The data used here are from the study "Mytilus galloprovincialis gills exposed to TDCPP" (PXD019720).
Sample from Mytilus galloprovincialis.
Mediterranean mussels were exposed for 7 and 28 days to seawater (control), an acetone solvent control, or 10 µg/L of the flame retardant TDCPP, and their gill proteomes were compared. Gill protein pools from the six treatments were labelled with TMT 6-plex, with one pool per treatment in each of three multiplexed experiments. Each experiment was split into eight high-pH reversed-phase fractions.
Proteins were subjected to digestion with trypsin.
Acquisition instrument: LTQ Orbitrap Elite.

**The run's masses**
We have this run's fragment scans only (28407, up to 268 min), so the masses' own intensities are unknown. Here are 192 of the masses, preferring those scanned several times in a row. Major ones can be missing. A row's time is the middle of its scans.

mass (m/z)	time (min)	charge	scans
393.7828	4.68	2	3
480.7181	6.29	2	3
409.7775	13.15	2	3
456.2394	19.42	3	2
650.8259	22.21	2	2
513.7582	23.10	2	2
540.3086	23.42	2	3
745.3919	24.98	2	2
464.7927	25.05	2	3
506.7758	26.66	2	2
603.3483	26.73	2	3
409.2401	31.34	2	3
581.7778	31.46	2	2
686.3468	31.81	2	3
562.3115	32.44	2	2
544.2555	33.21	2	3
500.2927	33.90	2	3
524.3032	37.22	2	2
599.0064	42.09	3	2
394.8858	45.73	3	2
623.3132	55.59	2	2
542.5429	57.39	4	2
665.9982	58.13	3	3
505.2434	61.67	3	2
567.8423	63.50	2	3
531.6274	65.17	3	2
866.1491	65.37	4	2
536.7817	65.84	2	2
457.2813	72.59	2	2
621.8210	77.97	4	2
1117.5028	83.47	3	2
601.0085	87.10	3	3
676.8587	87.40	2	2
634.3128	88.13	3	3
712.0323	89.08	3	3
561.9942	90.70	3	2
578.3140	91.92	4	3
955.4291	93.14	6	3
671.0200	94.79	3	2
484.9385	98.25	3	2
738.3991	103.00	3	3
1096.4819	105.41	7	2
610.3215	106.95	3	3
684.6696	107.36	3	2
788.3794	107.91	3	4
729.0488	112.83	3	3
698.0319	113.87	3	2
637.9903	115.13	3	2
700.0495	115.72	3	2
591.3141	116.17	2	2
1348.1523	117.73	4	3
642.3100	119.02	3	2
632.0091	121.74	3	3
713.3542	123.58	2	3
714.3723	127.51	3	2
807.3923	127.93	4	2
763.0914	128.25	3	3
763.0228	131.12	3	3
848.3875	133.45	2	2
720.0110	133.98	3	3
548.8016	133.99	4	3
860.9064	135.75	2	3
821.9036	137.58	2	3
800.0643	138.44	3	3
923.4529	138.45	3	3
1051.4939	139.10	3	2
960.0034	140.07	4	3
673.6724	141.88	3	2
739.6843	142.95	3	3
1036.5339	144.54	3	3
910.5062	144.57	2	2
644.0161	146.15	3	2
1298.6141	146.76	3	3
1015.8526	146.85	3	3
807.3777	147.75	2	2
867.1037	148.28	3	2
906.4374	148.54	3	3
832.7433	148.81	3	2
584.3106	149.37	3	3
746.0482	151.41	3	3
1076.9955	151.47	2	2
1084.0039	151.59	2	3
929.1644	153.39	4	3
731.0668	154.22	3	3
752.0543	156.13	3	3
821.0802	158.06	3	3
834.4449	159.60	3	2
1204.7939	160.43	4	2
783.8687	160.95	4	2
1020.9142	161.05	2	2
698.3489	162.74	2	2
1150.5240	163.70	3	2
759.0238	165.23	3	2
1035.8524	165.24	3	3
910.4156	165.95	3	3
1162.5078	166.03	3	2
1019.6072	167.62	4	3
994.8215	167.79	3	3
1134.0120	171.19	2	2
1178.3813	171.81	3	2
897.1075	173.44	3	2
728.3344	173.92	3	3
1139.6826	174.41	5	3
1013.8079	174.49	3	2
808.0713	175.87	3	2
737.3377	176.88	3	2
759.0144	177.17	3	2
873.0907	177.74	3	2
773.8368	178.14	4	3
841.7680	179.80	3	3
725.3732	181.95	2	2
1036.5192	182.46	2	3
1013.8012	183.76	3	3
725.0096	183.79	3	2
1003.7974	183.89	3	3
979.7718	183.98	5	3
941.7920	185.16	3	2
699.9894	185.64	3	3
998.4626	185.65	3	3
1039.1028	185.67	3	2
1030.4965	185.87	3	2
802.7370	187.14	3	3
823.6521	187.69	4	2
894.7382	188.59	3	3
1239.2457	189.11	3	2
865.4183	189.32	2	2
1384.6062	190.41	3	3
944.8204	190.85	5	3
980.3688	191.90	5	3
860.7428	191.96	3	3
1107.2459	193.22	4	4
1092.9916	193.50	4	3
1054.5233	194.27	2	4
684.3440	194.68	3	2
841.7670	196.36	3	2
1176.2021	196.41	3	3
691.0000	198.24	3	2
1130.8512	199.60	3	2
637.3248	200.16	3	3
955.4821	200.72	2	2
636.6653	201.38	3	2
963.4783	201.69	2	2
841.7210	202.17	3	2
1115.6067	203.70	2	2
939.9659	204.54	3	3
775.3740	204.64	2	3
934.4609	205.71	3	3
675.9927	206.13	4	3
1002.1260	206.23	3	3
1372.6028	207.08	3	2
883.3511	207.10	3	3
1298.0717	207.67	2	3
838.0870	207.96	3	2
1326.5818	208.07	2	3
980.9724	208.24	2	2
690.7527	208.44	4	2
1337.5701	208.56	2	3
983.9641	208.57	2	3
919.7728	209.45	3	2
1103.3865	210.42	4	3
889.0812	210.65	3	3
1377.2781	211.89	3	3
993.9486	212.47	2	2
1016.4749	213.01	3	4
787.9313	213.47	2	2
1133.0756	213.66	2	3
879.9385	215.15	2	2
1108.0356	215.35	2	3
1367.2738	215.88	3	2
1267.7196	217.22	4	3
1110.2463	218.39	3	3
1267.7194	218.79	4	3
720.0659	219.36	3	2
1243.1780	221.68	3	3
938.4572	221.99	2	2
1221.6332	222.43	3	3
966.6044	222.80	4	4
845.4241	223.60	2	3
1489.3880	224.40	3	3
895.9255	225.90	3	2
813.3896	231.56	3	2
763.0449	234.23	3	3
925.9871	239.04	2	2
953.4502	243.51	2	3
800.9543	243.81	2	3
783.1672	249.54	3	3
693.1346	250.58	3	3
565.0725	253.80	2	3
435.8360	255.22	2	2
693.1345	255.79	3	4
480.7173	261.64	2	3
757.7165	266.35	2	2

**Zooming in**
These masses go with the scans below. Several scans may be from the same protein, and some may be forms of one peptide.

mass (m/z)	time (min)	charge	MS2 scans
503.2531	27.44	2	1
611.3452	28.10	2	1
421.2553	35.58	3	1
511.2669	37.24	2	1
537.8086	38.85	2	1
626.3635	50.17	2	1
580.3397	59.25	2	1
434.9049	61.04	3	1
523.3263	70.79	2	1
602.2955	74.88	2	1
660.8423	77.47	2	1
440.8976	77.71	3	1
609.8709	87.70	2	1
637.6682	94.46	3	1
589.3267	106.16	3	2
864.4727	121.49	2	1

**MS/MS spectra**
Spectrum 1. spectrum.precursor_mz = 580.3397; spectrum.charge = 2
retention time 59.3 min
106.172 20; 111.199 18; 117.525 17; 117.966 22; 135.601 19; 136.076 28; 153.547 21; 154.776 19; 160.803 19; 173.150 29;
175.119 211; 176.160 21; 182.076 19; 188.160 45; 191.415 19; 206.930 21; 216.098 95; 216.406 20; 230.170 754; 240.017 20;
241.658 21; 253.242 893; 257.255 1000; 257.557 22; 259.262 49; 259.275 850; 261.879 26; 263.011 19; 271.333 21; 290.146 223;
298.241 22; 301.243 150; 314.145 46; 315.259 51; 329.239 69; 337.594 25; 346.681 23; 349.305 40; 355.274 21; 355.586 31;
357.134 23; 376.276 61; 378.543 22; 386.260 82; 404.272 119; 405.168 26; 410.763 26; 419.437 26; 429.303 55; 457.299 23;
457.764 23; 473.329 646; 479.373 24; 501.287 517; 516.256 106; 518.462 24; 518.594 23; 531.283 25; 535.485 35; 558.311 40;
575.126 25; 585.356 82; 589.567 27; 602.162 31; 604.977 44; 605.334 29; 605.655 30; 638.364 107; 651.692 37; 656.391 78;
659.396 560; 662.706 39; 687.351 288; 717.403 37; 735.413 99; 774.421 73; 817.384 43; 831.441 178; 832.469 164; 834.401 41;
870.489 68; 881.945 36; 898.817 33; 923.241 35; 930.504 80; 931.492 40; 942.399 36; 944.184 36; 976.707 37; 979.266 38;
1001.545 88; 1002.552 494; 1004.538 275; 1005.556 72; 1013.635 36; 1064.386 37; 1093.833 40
Leading candidate: (+229.16)-VGN(+0.98)GEPK(+229.16)
Posterior probability: 0.99
Fragment ions:
* 230.170 = cleaved tag
* 301.243 = a1+
* 329.239 = b1+
* 376.276 = y1+
* 386.260 = b2+
* 473.329 = y2+
* 501.287 = b3+
* 558.311 = b4+
* 659.396 = y4+
* 687.351 = b5+
* 774.421 = y5+
* 831.441 = y6+

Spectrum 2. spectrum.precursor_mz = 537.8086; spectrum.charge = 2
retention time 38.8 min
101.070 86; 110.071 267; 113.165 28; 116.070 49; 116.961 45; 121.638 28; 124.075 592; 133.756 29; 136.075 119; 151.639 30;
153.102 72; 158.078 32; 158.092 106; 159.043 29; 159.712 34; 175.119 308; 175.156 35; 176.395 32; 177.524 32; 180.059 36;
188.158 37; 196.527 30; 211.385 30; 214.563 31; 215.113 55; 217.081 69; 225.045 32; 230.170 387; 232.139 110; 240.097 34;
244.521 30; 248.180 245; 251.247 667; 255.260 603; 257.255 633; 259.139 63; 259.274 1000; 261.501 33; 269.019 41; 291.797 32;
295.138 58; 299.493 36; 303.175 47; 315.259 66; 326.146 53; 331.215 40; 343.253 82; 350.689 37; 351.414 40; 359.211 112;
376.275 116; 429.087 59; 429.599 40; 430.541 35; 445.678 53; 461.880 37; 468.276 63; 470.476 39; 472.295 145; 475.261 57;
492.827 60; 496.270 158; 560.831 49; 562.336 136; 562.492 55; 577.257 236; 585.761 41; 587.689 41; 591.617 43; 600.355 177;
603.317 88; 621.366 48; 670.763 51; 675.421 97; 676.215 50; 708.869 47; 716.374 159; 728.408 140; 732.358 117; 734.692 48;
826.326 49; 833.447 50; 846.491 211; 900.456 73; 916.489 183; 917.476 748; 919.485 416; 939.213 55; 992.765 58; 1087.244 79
Leading candidate: (+229.16)-LEQQATR
Posterior probability: 0.55
Fragment ions:
* 101.070 = imm Q
* 158.092 = y1-NH3+
* 175.119 = y1+
* 230.170 = cleaved tag
* 259.139 = y2-NH3+
* 315.259 = a1+
* 343.253 = b1+
* 472.295 = b2+
* 475.261 = y4+
* 600.355 = b3+
* 603.317 = y5+
* 728.408 = b4+
* 732.358 = y6+

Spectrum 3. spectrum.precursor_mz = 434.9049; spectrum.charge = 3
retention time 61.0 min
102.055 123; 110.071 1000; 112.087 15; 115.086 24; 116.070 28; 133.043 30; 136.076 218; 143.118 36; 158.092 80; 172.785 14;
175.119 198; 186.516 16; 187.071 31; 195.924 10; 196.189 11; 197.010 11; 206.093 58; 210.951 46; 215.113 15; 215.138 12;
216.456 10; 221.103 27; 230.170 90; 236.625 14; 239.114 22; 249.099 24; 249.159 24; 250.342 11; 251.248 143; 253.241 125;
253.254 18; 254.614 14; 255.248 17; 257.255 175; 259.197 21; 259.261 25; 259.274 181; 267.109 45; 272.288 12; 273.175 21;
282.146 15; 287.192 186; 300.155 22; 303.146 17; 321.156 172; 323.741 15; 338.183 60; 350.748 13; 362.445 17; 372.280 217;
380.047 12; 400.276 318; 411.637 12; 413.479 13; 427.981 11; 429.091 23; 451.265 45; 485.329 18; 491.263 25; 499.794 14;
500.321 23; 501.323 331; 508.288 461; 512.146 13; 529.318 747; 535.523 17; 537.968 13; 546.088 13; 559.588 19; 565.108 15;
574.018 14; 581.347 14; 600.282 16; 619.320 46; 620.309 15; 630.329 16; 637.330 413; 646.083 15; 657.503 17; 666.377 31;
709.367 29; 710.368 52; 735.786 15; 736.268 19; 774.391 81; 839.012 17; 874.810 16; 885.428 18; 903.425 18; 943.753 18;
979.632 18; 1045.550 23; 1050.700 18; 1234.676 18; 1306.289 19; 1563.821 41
Leading candidate: (+229.16)-GLEHEGLYR
Posterior probability: 0.99
Fragment ions:
* 102.055 = imm E
* 110.071 = imm H
* 112.087 = imm R-NH3
* 136.076 = imm Y
* 158.092 = y1-NH3+
* 175.119 = y1+
* 187.071 = internal EG
* 230.170 = cleaved tag
* 239.114 = internal EH-CO
* 249.099 = internal EH-H2O
* 259.197 = a1+
* 267.109 = internal EH
* 282.146 = internal EGL-H2O
* 287.192 = b1+
* 300.155 = internal EGL
* 321.156 = y2-NH3+
* 338.183 = y2+
* 372.280 = a2+
* 400.276 = b2+
* 451.265 = y3+
* 491.263 = y4-NH3+
* 501.323 = a3+
* 508.288 = y4+
* 529.318 = b3+
* 619.320 = y5-H2O+
* 620.309 = y5-NH3+
* 637.330 = y5+
* 666.377 = b4+
* 774.391 = y6+
* 885.428 = y7-H2O+
* 903.425 = y7+

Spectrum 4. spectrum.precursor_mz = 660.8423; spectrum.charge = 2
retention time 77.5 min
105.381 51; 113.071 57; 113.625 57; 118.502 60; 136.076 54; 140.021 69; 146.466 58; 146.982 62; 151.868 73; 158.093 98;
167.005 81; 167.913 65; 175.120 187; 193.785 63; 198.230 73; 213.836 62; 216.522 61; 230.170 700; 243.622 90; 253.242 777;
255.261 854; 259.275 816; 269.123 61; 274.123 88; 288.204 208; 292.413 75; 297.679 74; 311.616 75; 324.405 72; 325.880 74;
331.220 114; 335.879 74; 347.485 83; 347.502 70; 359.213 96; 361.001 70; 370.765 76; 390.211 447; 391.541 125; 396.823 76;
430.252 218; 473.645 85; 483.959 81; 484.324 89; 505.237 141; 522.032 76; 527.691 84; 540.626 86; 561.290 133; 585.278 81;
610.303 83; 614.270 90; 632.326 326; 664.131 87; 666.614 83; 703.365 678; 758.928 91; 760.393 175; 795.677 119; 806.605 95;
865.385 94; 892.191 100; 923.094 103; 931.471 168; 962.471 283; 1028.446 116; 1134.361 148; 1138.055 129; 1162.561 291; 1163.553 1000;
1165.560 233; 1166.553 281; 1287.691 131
Leading candidate: (+229.16)-EAMAAIDNTR
Posterior probability: 0.99
Fragment ions:
* 158.093 = y1-NH3+
* 175.120 = y1+
* 230.170 = cleaved tag
* 274.123 = internal AMA
* 331.220 = a1+
* 359.213 = b1+
* 390.211 = y3+
* 430.252 = b2+
* 505.237 = y4+
* 561.290 = b3+
* 632.326 = b4+
* 703.365 = b5+
* 760.393 = y7+
* 931.471 = b7+
* 962.471 = y9+

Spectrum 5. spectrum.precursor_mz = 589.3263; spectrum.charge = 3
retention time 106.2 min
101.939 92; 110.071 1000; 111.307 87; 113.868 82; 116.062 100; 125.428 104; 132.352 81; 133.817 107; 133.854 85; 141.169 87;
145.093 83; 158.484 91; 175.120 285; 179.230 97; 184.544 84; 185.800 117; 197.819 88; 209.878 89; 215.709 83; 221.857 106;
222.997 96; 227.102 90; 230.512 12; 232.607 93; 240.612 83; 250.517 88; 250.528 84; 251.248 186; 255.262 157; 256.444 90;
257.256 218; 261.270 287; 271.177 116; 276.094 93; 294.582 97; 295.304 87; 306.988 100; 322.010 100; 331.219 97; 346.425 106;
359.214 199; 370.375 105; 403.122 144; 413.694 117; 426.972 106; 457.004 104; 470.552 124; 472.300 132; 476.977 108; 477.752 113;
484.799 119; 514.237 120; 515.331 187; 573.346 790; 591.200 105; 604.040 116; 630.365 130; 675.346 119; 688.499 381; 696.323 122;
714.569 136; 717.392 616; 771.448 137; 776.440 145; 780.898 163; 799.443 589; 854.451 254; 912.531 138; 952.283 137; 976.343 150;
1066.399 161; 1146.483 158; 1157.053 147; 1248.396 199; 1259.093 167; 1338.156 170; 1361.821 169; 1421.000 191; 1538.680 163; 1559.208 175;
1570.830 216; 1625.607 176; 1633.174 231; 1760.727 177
Leading candidate: (+229.16)-EITPELHSDNLIR
Posterior probability: 0.99
Fragment ions:
* 110.071 = imm H
* 175.120 = y1+
* 271.177 = y2-NH3+
* 331.219 = a1+
* 359.214 = b1+
* 472.300 = b2+
* 515.331 = y4+
* 573.346 = b3+
* 630.365 = y5+
* 717.392 = y6+
* 771.448 = a5+
* 799.443 = b5+
* 854.451 = y7+
* 912.531 = b6+

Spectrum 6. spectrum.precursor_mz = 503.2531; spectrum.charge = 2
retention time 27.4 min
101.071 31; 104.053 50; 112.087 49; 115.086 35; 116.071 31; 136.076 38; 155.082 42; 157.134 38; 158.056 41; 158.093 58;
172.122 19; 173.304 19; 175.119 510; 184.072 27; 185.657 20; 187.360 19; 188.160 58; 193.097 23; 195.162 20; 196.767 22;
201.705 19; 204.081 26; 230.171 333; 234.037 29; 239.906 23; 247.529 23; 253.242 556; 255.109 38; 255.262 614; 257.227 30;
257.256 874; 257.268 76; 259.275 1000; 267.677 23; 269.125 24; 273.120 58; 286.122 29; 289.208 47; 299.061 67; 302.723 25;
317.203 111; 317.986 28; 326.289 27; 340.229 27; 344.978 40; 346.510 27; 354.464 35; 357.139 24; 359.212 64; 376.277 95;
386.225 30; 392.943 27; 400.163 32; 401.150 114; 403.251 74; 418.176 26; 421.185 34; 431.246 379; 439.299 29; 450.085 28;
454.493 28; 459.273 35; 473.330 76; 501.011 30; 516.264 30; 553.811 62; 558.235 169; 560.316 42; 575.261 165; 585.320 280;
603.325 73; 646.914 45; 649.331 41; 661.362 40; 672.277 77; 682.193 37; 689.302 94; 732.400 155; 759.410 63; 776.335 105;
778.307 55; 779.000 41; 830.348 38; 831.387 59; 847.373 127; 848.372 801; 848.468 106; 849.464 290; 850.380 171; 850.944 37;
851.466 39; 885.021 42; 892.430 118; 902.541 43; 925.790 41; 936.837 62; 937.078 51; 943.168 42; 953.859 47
Leading candidate: none found

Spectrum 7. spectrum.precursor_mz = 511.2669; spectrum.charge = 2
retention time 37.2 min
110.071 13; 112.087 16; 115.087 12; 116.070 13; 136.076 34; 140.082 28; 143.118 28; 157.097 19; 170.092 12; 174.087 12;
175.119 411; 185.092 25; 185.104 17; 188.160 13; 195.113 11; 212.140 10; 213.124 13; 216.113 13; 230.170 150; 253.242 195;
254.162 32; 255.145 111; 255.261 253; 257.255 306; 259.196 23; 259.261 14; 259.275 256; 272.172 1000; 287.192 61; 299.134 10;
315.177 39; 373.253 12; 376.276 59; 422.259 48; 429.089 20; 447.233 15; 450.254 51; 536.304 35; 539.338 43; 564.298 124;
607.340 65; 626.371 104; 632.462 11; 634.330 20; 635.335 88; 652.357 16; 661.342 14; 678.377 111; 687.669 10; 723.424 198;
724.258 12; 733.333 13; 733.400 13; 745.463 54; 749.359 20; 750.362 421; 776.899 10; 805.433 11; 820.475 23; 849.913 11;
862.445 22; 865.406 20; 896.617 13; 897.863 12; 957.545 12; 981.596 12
Leading candidate: (+229.16)-GYNADPR
Posterior probability: 0.75
Fragment ions:
* 112.087 = imm R-NH3
* 136.076 = imm Y
* 175.119 = y1+
* 230.170 = cleaved tag
* 254.162 = y2-H2O+
* 255.145 = y2-NH3+
* 259.196 = a1+
* 272.172 = y2+
* 287.192 = b1+
* 422.259 = a2+
* 450.254 = b2+
* 536.304 = a3+
* 564.298 = b3+
* 607.340 = a4+
* 635.335 = b4+
* 733.333 = b5-NH3+
* 750.362 = b5+

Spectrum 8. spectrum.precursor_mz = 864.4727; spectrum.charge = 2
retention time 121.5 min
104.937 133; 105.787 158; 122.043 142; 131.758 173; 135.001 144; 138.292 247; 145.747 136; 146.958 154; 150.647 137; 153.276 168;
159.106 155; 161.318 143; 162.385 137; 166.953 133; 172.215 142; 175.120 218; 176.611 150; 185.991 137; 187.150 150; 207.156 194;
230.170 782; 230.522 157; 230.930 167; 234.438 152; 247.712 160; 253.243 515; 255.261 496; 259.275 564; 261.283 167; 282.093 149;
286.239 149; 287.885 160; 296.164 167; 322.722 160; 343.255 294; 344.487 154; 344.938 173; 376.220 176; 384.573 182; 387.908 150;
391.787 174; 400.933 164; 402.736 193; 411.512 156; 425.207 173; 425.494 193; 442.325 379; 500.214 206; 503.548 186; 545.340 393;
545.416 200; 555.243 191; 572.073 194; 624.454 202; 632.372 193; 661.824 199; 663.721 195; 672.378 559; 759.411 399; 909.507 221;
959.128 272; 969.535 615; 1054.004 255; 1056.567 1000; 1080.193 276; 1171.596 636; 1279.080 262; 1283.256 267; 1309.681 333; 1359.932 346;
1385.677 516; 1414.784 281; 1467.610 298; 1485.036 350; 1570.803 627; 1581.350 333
Leading candidate: (+229.16)-IVDDSPPTEGVTLR
Posterior probability: 0.99
Fragment ions:
* 175.120 = y1+
* 230.170 = cleaved tag
* 296.164 = internal PPT
* 343.255 = b1+
* 425.207 = internal PPTE
* 442.325 = b2+
* 545.340 = y5+
* 672.378 = b4+
* 759.411 = b5+
* 969.535 = y9+
* 1056.567 = y10+
* 1171.596 = y11+
* 1385.677 = y13+

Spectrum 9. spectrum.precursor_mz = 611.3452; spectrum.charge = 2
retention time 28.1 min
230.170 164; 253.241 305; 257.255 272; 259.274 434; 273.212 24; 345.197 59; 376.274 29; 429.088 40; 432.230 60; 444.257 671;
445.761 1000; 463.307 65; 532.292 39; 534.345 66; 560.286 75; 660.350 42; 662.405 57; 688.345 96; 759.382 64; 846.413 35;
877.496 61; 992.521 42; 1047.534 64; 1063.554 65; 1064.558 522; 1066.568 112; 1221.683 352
Leading candidate: (+229.16)-N(+0.98)SQQASK(+229.16)
Posterior probability: 0.90
Fragment ions:
* 230.170 = cleaved tag
* 345.197 = b1+
* 376.274 = y1+
* 432.230 = b2+
* 463.307 = y2+
* 532.292 = a3+
* 534.345 = y3+
* 560.286 = b3+
* 660.350 = a4+
* 662.405 = y4+
* 688.345 = b4+
* 759.382 = b5+
* 846.413 = b6+
* 877.496 = y6+
* 1221.683 = p+

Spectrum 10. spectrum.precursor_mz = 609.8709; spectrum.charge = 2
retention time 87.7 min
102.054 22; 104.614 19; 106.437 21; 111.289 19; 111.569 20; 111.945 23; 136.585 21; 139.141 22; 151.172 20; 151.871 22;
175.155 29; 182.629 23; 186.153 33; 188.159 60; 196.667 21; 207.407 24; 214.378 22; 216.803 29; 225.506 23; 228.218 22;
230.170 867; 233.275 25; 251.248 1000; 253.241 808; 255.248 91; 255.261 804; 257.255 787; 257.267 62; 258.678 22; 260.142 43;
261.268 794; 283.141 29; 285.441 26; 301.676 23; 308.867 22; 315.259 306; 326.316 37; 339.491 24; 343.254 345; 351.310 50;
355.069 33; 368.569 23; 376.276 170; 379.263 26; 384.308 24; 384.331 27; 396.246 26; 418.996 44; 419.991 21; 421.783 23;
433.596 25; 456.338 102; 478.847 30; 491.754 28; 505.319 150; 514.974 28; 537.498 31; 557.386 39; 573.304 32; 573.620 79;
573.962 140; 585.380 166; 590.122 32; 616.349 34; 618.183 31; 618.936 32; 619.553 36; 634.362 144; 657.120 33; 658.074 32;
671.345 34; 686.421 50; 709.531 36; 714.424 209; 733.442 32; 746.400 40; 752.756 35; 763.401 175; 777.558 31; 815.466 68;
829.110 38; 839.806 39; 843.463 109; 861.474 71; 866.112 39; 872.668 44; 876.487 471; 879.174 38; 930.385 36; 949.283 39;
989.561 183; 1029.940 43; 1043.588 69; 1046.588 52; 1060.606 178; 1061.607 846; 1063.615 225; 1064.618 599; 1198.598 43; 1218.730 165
Leading candidate: no reliable match

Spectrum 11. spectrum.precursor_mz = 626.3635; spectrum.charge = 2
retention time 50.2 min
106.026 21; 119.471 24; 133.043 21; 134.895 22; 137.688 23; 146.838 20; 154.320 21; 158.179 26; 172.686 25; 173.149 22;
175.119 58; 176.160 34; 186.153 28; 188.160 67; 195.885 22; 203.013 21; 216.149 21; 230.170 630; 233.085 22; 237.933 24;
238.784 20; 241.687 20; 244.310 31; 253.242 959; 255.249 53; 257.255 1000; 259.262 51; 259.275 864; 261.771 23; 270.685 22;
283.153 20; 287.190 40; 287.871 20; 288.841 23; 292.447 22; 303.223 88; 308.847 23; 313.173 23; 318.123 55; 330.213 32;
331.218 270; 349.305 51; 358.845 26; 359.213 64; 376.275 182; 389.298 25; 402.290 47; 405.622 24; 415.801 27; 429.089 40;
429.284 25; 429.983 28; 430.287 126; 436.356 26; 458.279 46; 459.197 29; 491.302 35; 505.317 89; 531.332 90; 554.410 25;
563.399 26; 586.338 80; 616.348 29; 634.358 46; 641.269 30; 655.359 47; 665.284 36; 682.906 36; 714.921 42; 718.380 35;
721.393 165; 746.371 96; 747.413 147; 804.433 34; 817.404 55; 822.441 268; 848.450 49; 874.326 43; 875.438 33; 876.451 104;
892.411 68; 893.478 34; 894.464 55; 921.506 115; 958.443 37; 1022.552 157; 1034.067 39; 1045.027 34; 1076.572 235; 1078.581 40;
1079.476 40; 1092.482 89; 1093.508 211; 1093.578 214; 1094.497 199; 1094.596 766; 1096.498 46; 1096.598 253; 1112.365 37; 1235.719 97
Leading candidate: (+229.16)-TVTSEEK(+229.16)
Posterior probability: 0.98
Fragment ions:
* 230.170 = cleaved tag
* 303.223 = a1+
* 331.218 = b1+
* 376.275 = y1+
* 402.290 = a2+
* 430.287 = b2+
* 505.317 = y2+
* 531.332 = b3+
* 616.348 = y3-H2O+
* 634.358 = y3+
* 721.393 = y4+
* 747.413 = b5+
* 804.433 = y5-H2O+
* 822.441 = y5+
* 876.451 = b6+
* 921.506 = y6+

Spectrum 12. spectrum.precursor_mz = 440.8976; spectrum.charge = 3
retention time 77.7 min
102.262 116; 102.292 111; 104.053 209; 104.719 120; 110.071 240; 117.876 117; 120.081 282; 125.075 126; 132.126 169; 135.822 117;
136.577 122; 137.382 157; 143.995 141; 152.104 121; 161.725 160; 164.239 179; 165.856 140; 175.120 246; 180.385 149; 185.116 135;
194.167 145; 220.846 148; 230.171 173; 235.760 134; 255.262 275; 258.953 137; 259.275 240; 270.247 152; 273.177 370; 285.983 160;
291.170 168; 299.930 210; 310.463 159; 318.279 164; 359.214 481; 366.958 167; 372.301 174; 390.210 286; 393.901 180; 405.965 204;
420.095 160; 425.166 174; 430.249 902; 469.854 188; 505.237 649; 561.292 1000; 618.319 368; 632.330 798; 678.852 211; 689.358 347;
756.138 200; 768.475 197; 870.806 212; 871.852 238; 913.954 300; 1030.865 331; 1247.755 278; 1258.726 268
Same neutral mass as scan 4, in a different charge state and at about the same time. Shared peaks include that scan's b1+, b2+, b3+, b4+, y1+, y3+ and y4+.
Leading candidate: (+229.16)-EAMAAIDNTR
Posterior probability: 0.99
Fragment ions:
* 104.053 = imm M
* 175.120 = y1+
* 230.171 = cleaved tag
* 359.214 = b1+
* 390.210 = y3+
* 430.249 = b2+
* 505.237 = y4+
* 561.292 = b3+
* 618.319 = y5+
* 632.330 = b4+
* 689.358 = y6+

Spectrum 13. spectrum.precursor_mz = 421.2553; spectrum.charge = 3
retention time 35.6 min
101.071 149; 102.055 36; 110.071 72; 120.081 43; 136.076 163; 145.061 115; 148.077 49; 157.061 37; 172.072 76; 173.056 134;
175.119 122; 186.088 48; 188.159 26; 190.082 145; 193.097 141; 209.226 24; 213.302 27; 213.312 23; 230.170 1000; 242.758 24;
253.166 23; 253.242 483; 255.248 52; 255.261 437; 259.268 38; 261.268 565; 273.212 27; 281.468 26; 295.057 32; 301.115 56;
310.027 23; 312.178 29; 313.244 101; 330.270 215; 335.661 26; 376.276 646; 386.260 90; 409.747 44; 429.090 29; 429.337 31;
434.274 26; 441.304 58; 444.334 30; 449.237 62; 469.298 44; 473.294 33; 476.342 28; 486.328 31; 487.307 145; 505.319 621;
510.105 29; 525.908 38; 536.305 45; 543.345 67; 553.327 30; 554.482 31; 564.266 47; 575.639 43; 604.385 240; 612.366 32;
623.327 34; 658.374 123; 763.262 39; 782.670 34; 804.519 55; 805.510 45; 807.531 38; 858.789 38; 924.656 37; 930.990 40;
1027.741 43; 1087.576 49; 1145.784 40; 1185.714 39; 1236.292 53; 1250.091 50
Leading candidate: DGQK(+229.16)VEK(+229.16)
Posterior probability: 0.95
Fragment ions:
* 101.071 = imm Q
* 102.055 = imm E
* 145.061 = a2+
* 173.056 = b2+
* 230.170 = cleaved tag
* 253.166 = y2++
* 301.115 = b3+
* 376.276 = y1+
* 487.307 = y2-H2O+
* 505.319 = y2+
* 543.345 = internal GQK(+229.16)
* 604.385 = y3+
* 658.374 = b4+

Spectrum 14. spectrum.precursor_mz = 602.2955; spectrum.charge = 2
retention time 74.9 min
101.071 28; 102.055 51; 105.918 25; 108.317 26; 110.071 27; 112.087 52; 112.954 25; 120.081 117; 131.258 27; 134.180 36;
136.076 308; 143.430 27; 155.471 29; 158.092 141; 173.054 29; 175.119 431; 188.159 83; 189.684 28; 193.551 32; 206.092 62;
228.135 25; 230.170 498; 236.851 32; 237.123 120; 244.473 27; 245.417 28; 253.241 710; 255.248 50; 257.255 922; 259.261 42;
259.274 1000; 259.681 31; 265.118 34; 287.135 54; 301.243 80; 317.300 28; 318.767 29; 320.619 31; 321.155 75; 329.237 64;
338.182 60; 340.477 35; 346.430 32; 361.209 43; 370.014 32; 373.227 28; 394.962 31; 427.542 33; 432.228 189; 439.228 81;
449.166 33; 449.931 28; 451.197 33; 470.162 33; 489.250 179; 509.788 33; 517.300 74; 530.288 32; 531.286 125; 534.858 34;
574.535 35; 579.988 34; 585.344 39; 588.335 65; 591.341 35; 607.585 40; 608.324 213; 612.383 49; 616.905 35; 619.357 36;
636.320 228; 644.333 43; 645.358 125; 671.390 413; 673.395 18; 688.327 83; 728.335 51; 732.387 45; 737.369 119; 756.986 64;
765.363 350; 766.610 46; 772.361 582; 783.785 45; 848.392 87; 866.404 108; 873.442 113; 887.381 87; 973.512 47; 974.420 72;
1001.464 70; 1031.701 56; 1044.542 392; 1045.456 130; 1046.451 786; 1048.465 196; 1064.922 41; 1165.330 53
Leading candidate: (+229.16)-SDGFETYR
Posterior probability: 0.99
Fragment ions:
* 102.055 = imm E
* 112.087 = imm R-NH3
* 120.081 = imm F
* 136.076 = imm Y
* 158.092 = y1-NH3+
* 175.119 = y1+
* 230.170 = cleaved tag
* 321.155 = y2-NH3+
* 338.182 = y2+
* 432.228 = b2+
* 439.228 = y3+
* 449.166 = internal DGFE
* 489.250 = b3+
* 608.324 = a4+
* 636.320 = b4+
* 737.369 = a5+
* 765.363 = b5+
* 772.361 = y6+
* 848.392 = b6-H2O+
* 866.404 = b6+
* 887.381 = y7+

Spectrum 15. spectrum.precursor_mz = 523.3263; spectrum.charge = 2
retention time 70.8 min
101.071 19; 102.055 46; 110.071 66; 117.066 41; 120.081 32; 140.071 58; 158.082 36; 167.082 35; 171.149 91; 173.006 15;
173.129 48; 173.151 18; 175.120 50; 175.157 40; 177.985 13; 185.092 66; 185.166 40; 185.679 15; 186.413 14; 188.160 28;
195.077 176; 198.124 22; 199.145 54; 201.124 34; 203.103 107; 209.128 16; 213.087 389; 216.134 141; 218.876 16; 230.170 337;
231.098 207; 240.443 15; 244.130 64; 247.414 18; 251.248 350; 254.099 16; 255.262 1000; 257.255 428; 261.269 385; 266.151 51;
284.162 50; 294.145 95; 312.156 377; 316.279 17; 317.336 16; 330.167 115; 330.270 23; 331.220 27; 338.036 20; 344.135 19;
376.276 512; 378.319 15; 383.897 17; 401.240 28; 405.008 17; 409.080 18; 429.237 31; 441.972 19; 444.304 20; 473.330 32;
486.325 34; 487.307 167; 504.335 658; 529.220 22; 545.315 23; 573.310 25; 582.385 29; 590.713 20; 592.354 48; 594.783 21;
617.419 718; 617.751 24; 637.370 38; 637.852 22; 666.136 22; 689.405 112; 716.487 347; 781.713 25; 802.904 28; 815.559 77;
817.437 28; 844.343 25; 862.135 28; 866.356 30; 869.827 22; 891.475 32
Leading candidate: ETVVLQK(+229.16)
Posterior probability: 0.98
Fragment ions:
* 101.071 = imm Q
* 102.055 = a1+
* 171.149 = internal VV-CO
* 173.129 = internal TV-CO
* 199.145 = internal VV
* 201.124 = internal TV
* 203.103 = a2+
* 213.087 = b2-H2O+
* 230.170 = cleaved tag
* 231.098 = b2+
* 312.156 = b3-H2O+
* 330.167 = b3+
* 376.276 = y1+
* 401.240 = a4+
* 429.237 = b4+
* 486.325 = y2-H2O+
* 487.307 = y2-NH3+
* 504.335 = y2+
* 617.419 = y3+
* 716.487 = y4+
* 815.559 = y5+

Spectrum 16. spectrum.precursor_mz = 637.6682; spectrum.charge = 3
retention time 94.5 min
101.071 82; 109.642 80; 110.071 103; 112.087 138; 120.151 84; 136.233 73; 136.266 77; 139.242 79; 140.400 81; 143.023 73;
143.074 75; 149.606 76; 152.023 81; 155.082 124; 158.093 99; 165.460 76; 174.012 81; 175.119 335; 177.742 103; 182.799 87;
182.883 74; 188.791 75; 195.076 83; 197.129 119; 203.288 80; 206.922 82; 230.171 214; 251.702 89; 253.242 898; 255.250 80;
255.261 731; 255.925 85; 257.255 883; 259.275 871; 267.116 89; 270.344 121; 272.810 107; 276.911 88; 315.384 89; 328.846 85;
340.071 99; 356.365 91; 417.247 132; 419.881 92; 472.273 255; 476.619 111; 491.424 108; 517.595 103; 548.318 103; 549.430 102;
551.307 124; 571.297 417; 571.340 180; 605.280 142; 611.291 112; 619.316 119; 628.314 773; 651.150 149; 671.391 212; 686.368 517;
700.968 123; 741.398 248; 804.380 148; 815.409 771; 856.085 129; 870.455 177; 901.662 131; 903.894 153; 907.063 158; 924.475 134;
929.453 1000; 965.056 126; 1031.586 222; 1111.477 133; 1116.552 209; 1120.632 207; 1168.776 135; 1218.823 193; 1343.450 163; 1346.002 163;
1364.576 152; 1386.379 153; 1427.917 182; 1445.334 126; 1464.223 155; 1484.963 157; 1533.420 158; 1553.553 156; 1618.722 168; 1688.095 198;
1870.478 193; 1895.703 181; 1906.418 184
Leading candidate: (+229.16)-QNVDENIQLGPGGGAGR
Posterior probability: 0.99
Fragment ions:
* 101.071 = imm Q
* 112.087 = imm R-NH3
* 158.093 = y1-NH3+
* 175.119 = y1+
* 230.171 = cleaved tag
* 472.273 = b2+
* 571.297 = y7+
* 571.340 = b3+
* 611.291 = y8-NH3+
* 628.314 = y8+
* 686.368 = b4+
* 741.398 = y9+
* 815.409 = b5+
* 929.453 = b6+

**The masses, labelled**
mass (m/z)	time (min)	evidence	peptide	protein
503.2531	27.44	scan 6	unassigned	-
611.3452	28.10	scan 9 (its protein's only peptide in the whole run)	(+229.16)-N(+0.98)SQQASK(+229.16)	MICOS complex subunit MIC13 (A0A409V7G5) (rests on one peptide)
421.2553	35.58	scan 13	DGQK(+229.16)VEK(+229.16)	Thioredoxin domain-containing protein 5 (A0A8B6BT38)
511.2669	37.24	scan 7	(+229.16)-GYNADPR (uncertain)	Ig-like domain-containing protein (A0A8B6BVF8), if the peptide is right
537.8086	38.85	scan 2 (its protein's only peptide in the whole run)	(+229.16)-LEQQATR (uncertain)	SH3 domain-containing protein (A0A8B6F175), if the peptide is right (rests on one peptide)
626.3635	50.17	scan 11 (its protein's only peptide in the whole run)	(+229.16)-TVTSEEK(+229.16)	Uncharacterized protein (A0A8B6BUQ3) (rests on one peptide)
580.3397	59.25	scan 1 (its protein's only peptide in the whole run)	(+229.16)-VGN(+0.98)GEPK(+229.16)	Calcium-transporting ATPase (A0A8B6CYD5) (rests on one peptide)
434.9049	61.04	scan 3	(+229.16)-GLEHEGLYR	Beta-chimaerin (A0A8B6GY58)
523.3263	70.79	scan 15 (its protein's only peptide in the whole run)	ETVVLQK(+229.16)	Fucolectin tachylectin-4 pentraxin-1 domain-containing protein (A0A8B6E4M4) (rests on one peptide)
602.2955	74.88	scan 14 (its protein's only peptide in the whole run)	(+229.16)-SDGFETYR	DNA sliding clamp PCNA (A0A8B6DWP9) (rests on one peptide)
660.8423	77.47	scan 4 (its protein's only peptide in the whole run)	(+229.16)-EAMAAIDNTR	DJ-1/PfpI domain-containing protein (A0A8B6DHR2) (rests on one peptide)
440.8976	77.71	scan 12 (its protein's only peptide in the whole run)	(+229.16)-EAMAAIDNTR	DJ-1/PfpI domain-containing protein (A0A8B6DHR2) (rests on one peptide)
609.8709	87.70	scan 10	unassigned	-
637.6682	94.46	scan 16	(+229.16)-QNVDENIQLGPGGGAGR	eIF4G (A0A140D2S1)
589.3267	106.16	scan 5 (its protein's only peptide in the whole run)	(+229.16)-EITPELHSDNLIR	Cadherin-like beta-sandwich-like domain-containing protein (A0A8B6DQ01) (rests on one peptide)
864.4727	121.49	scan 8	(+229.16)-IVDDSPPTEGVTLR	Beta-chimaerin (A0A8B6GY58)

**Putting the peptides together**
- Scans 3 and 8: 2 peptides of Beta-chimaerin (MGAL_10B043909, A0A8B6GY58). These scans cover residues 4-17 and 326-334 of its 523 residues.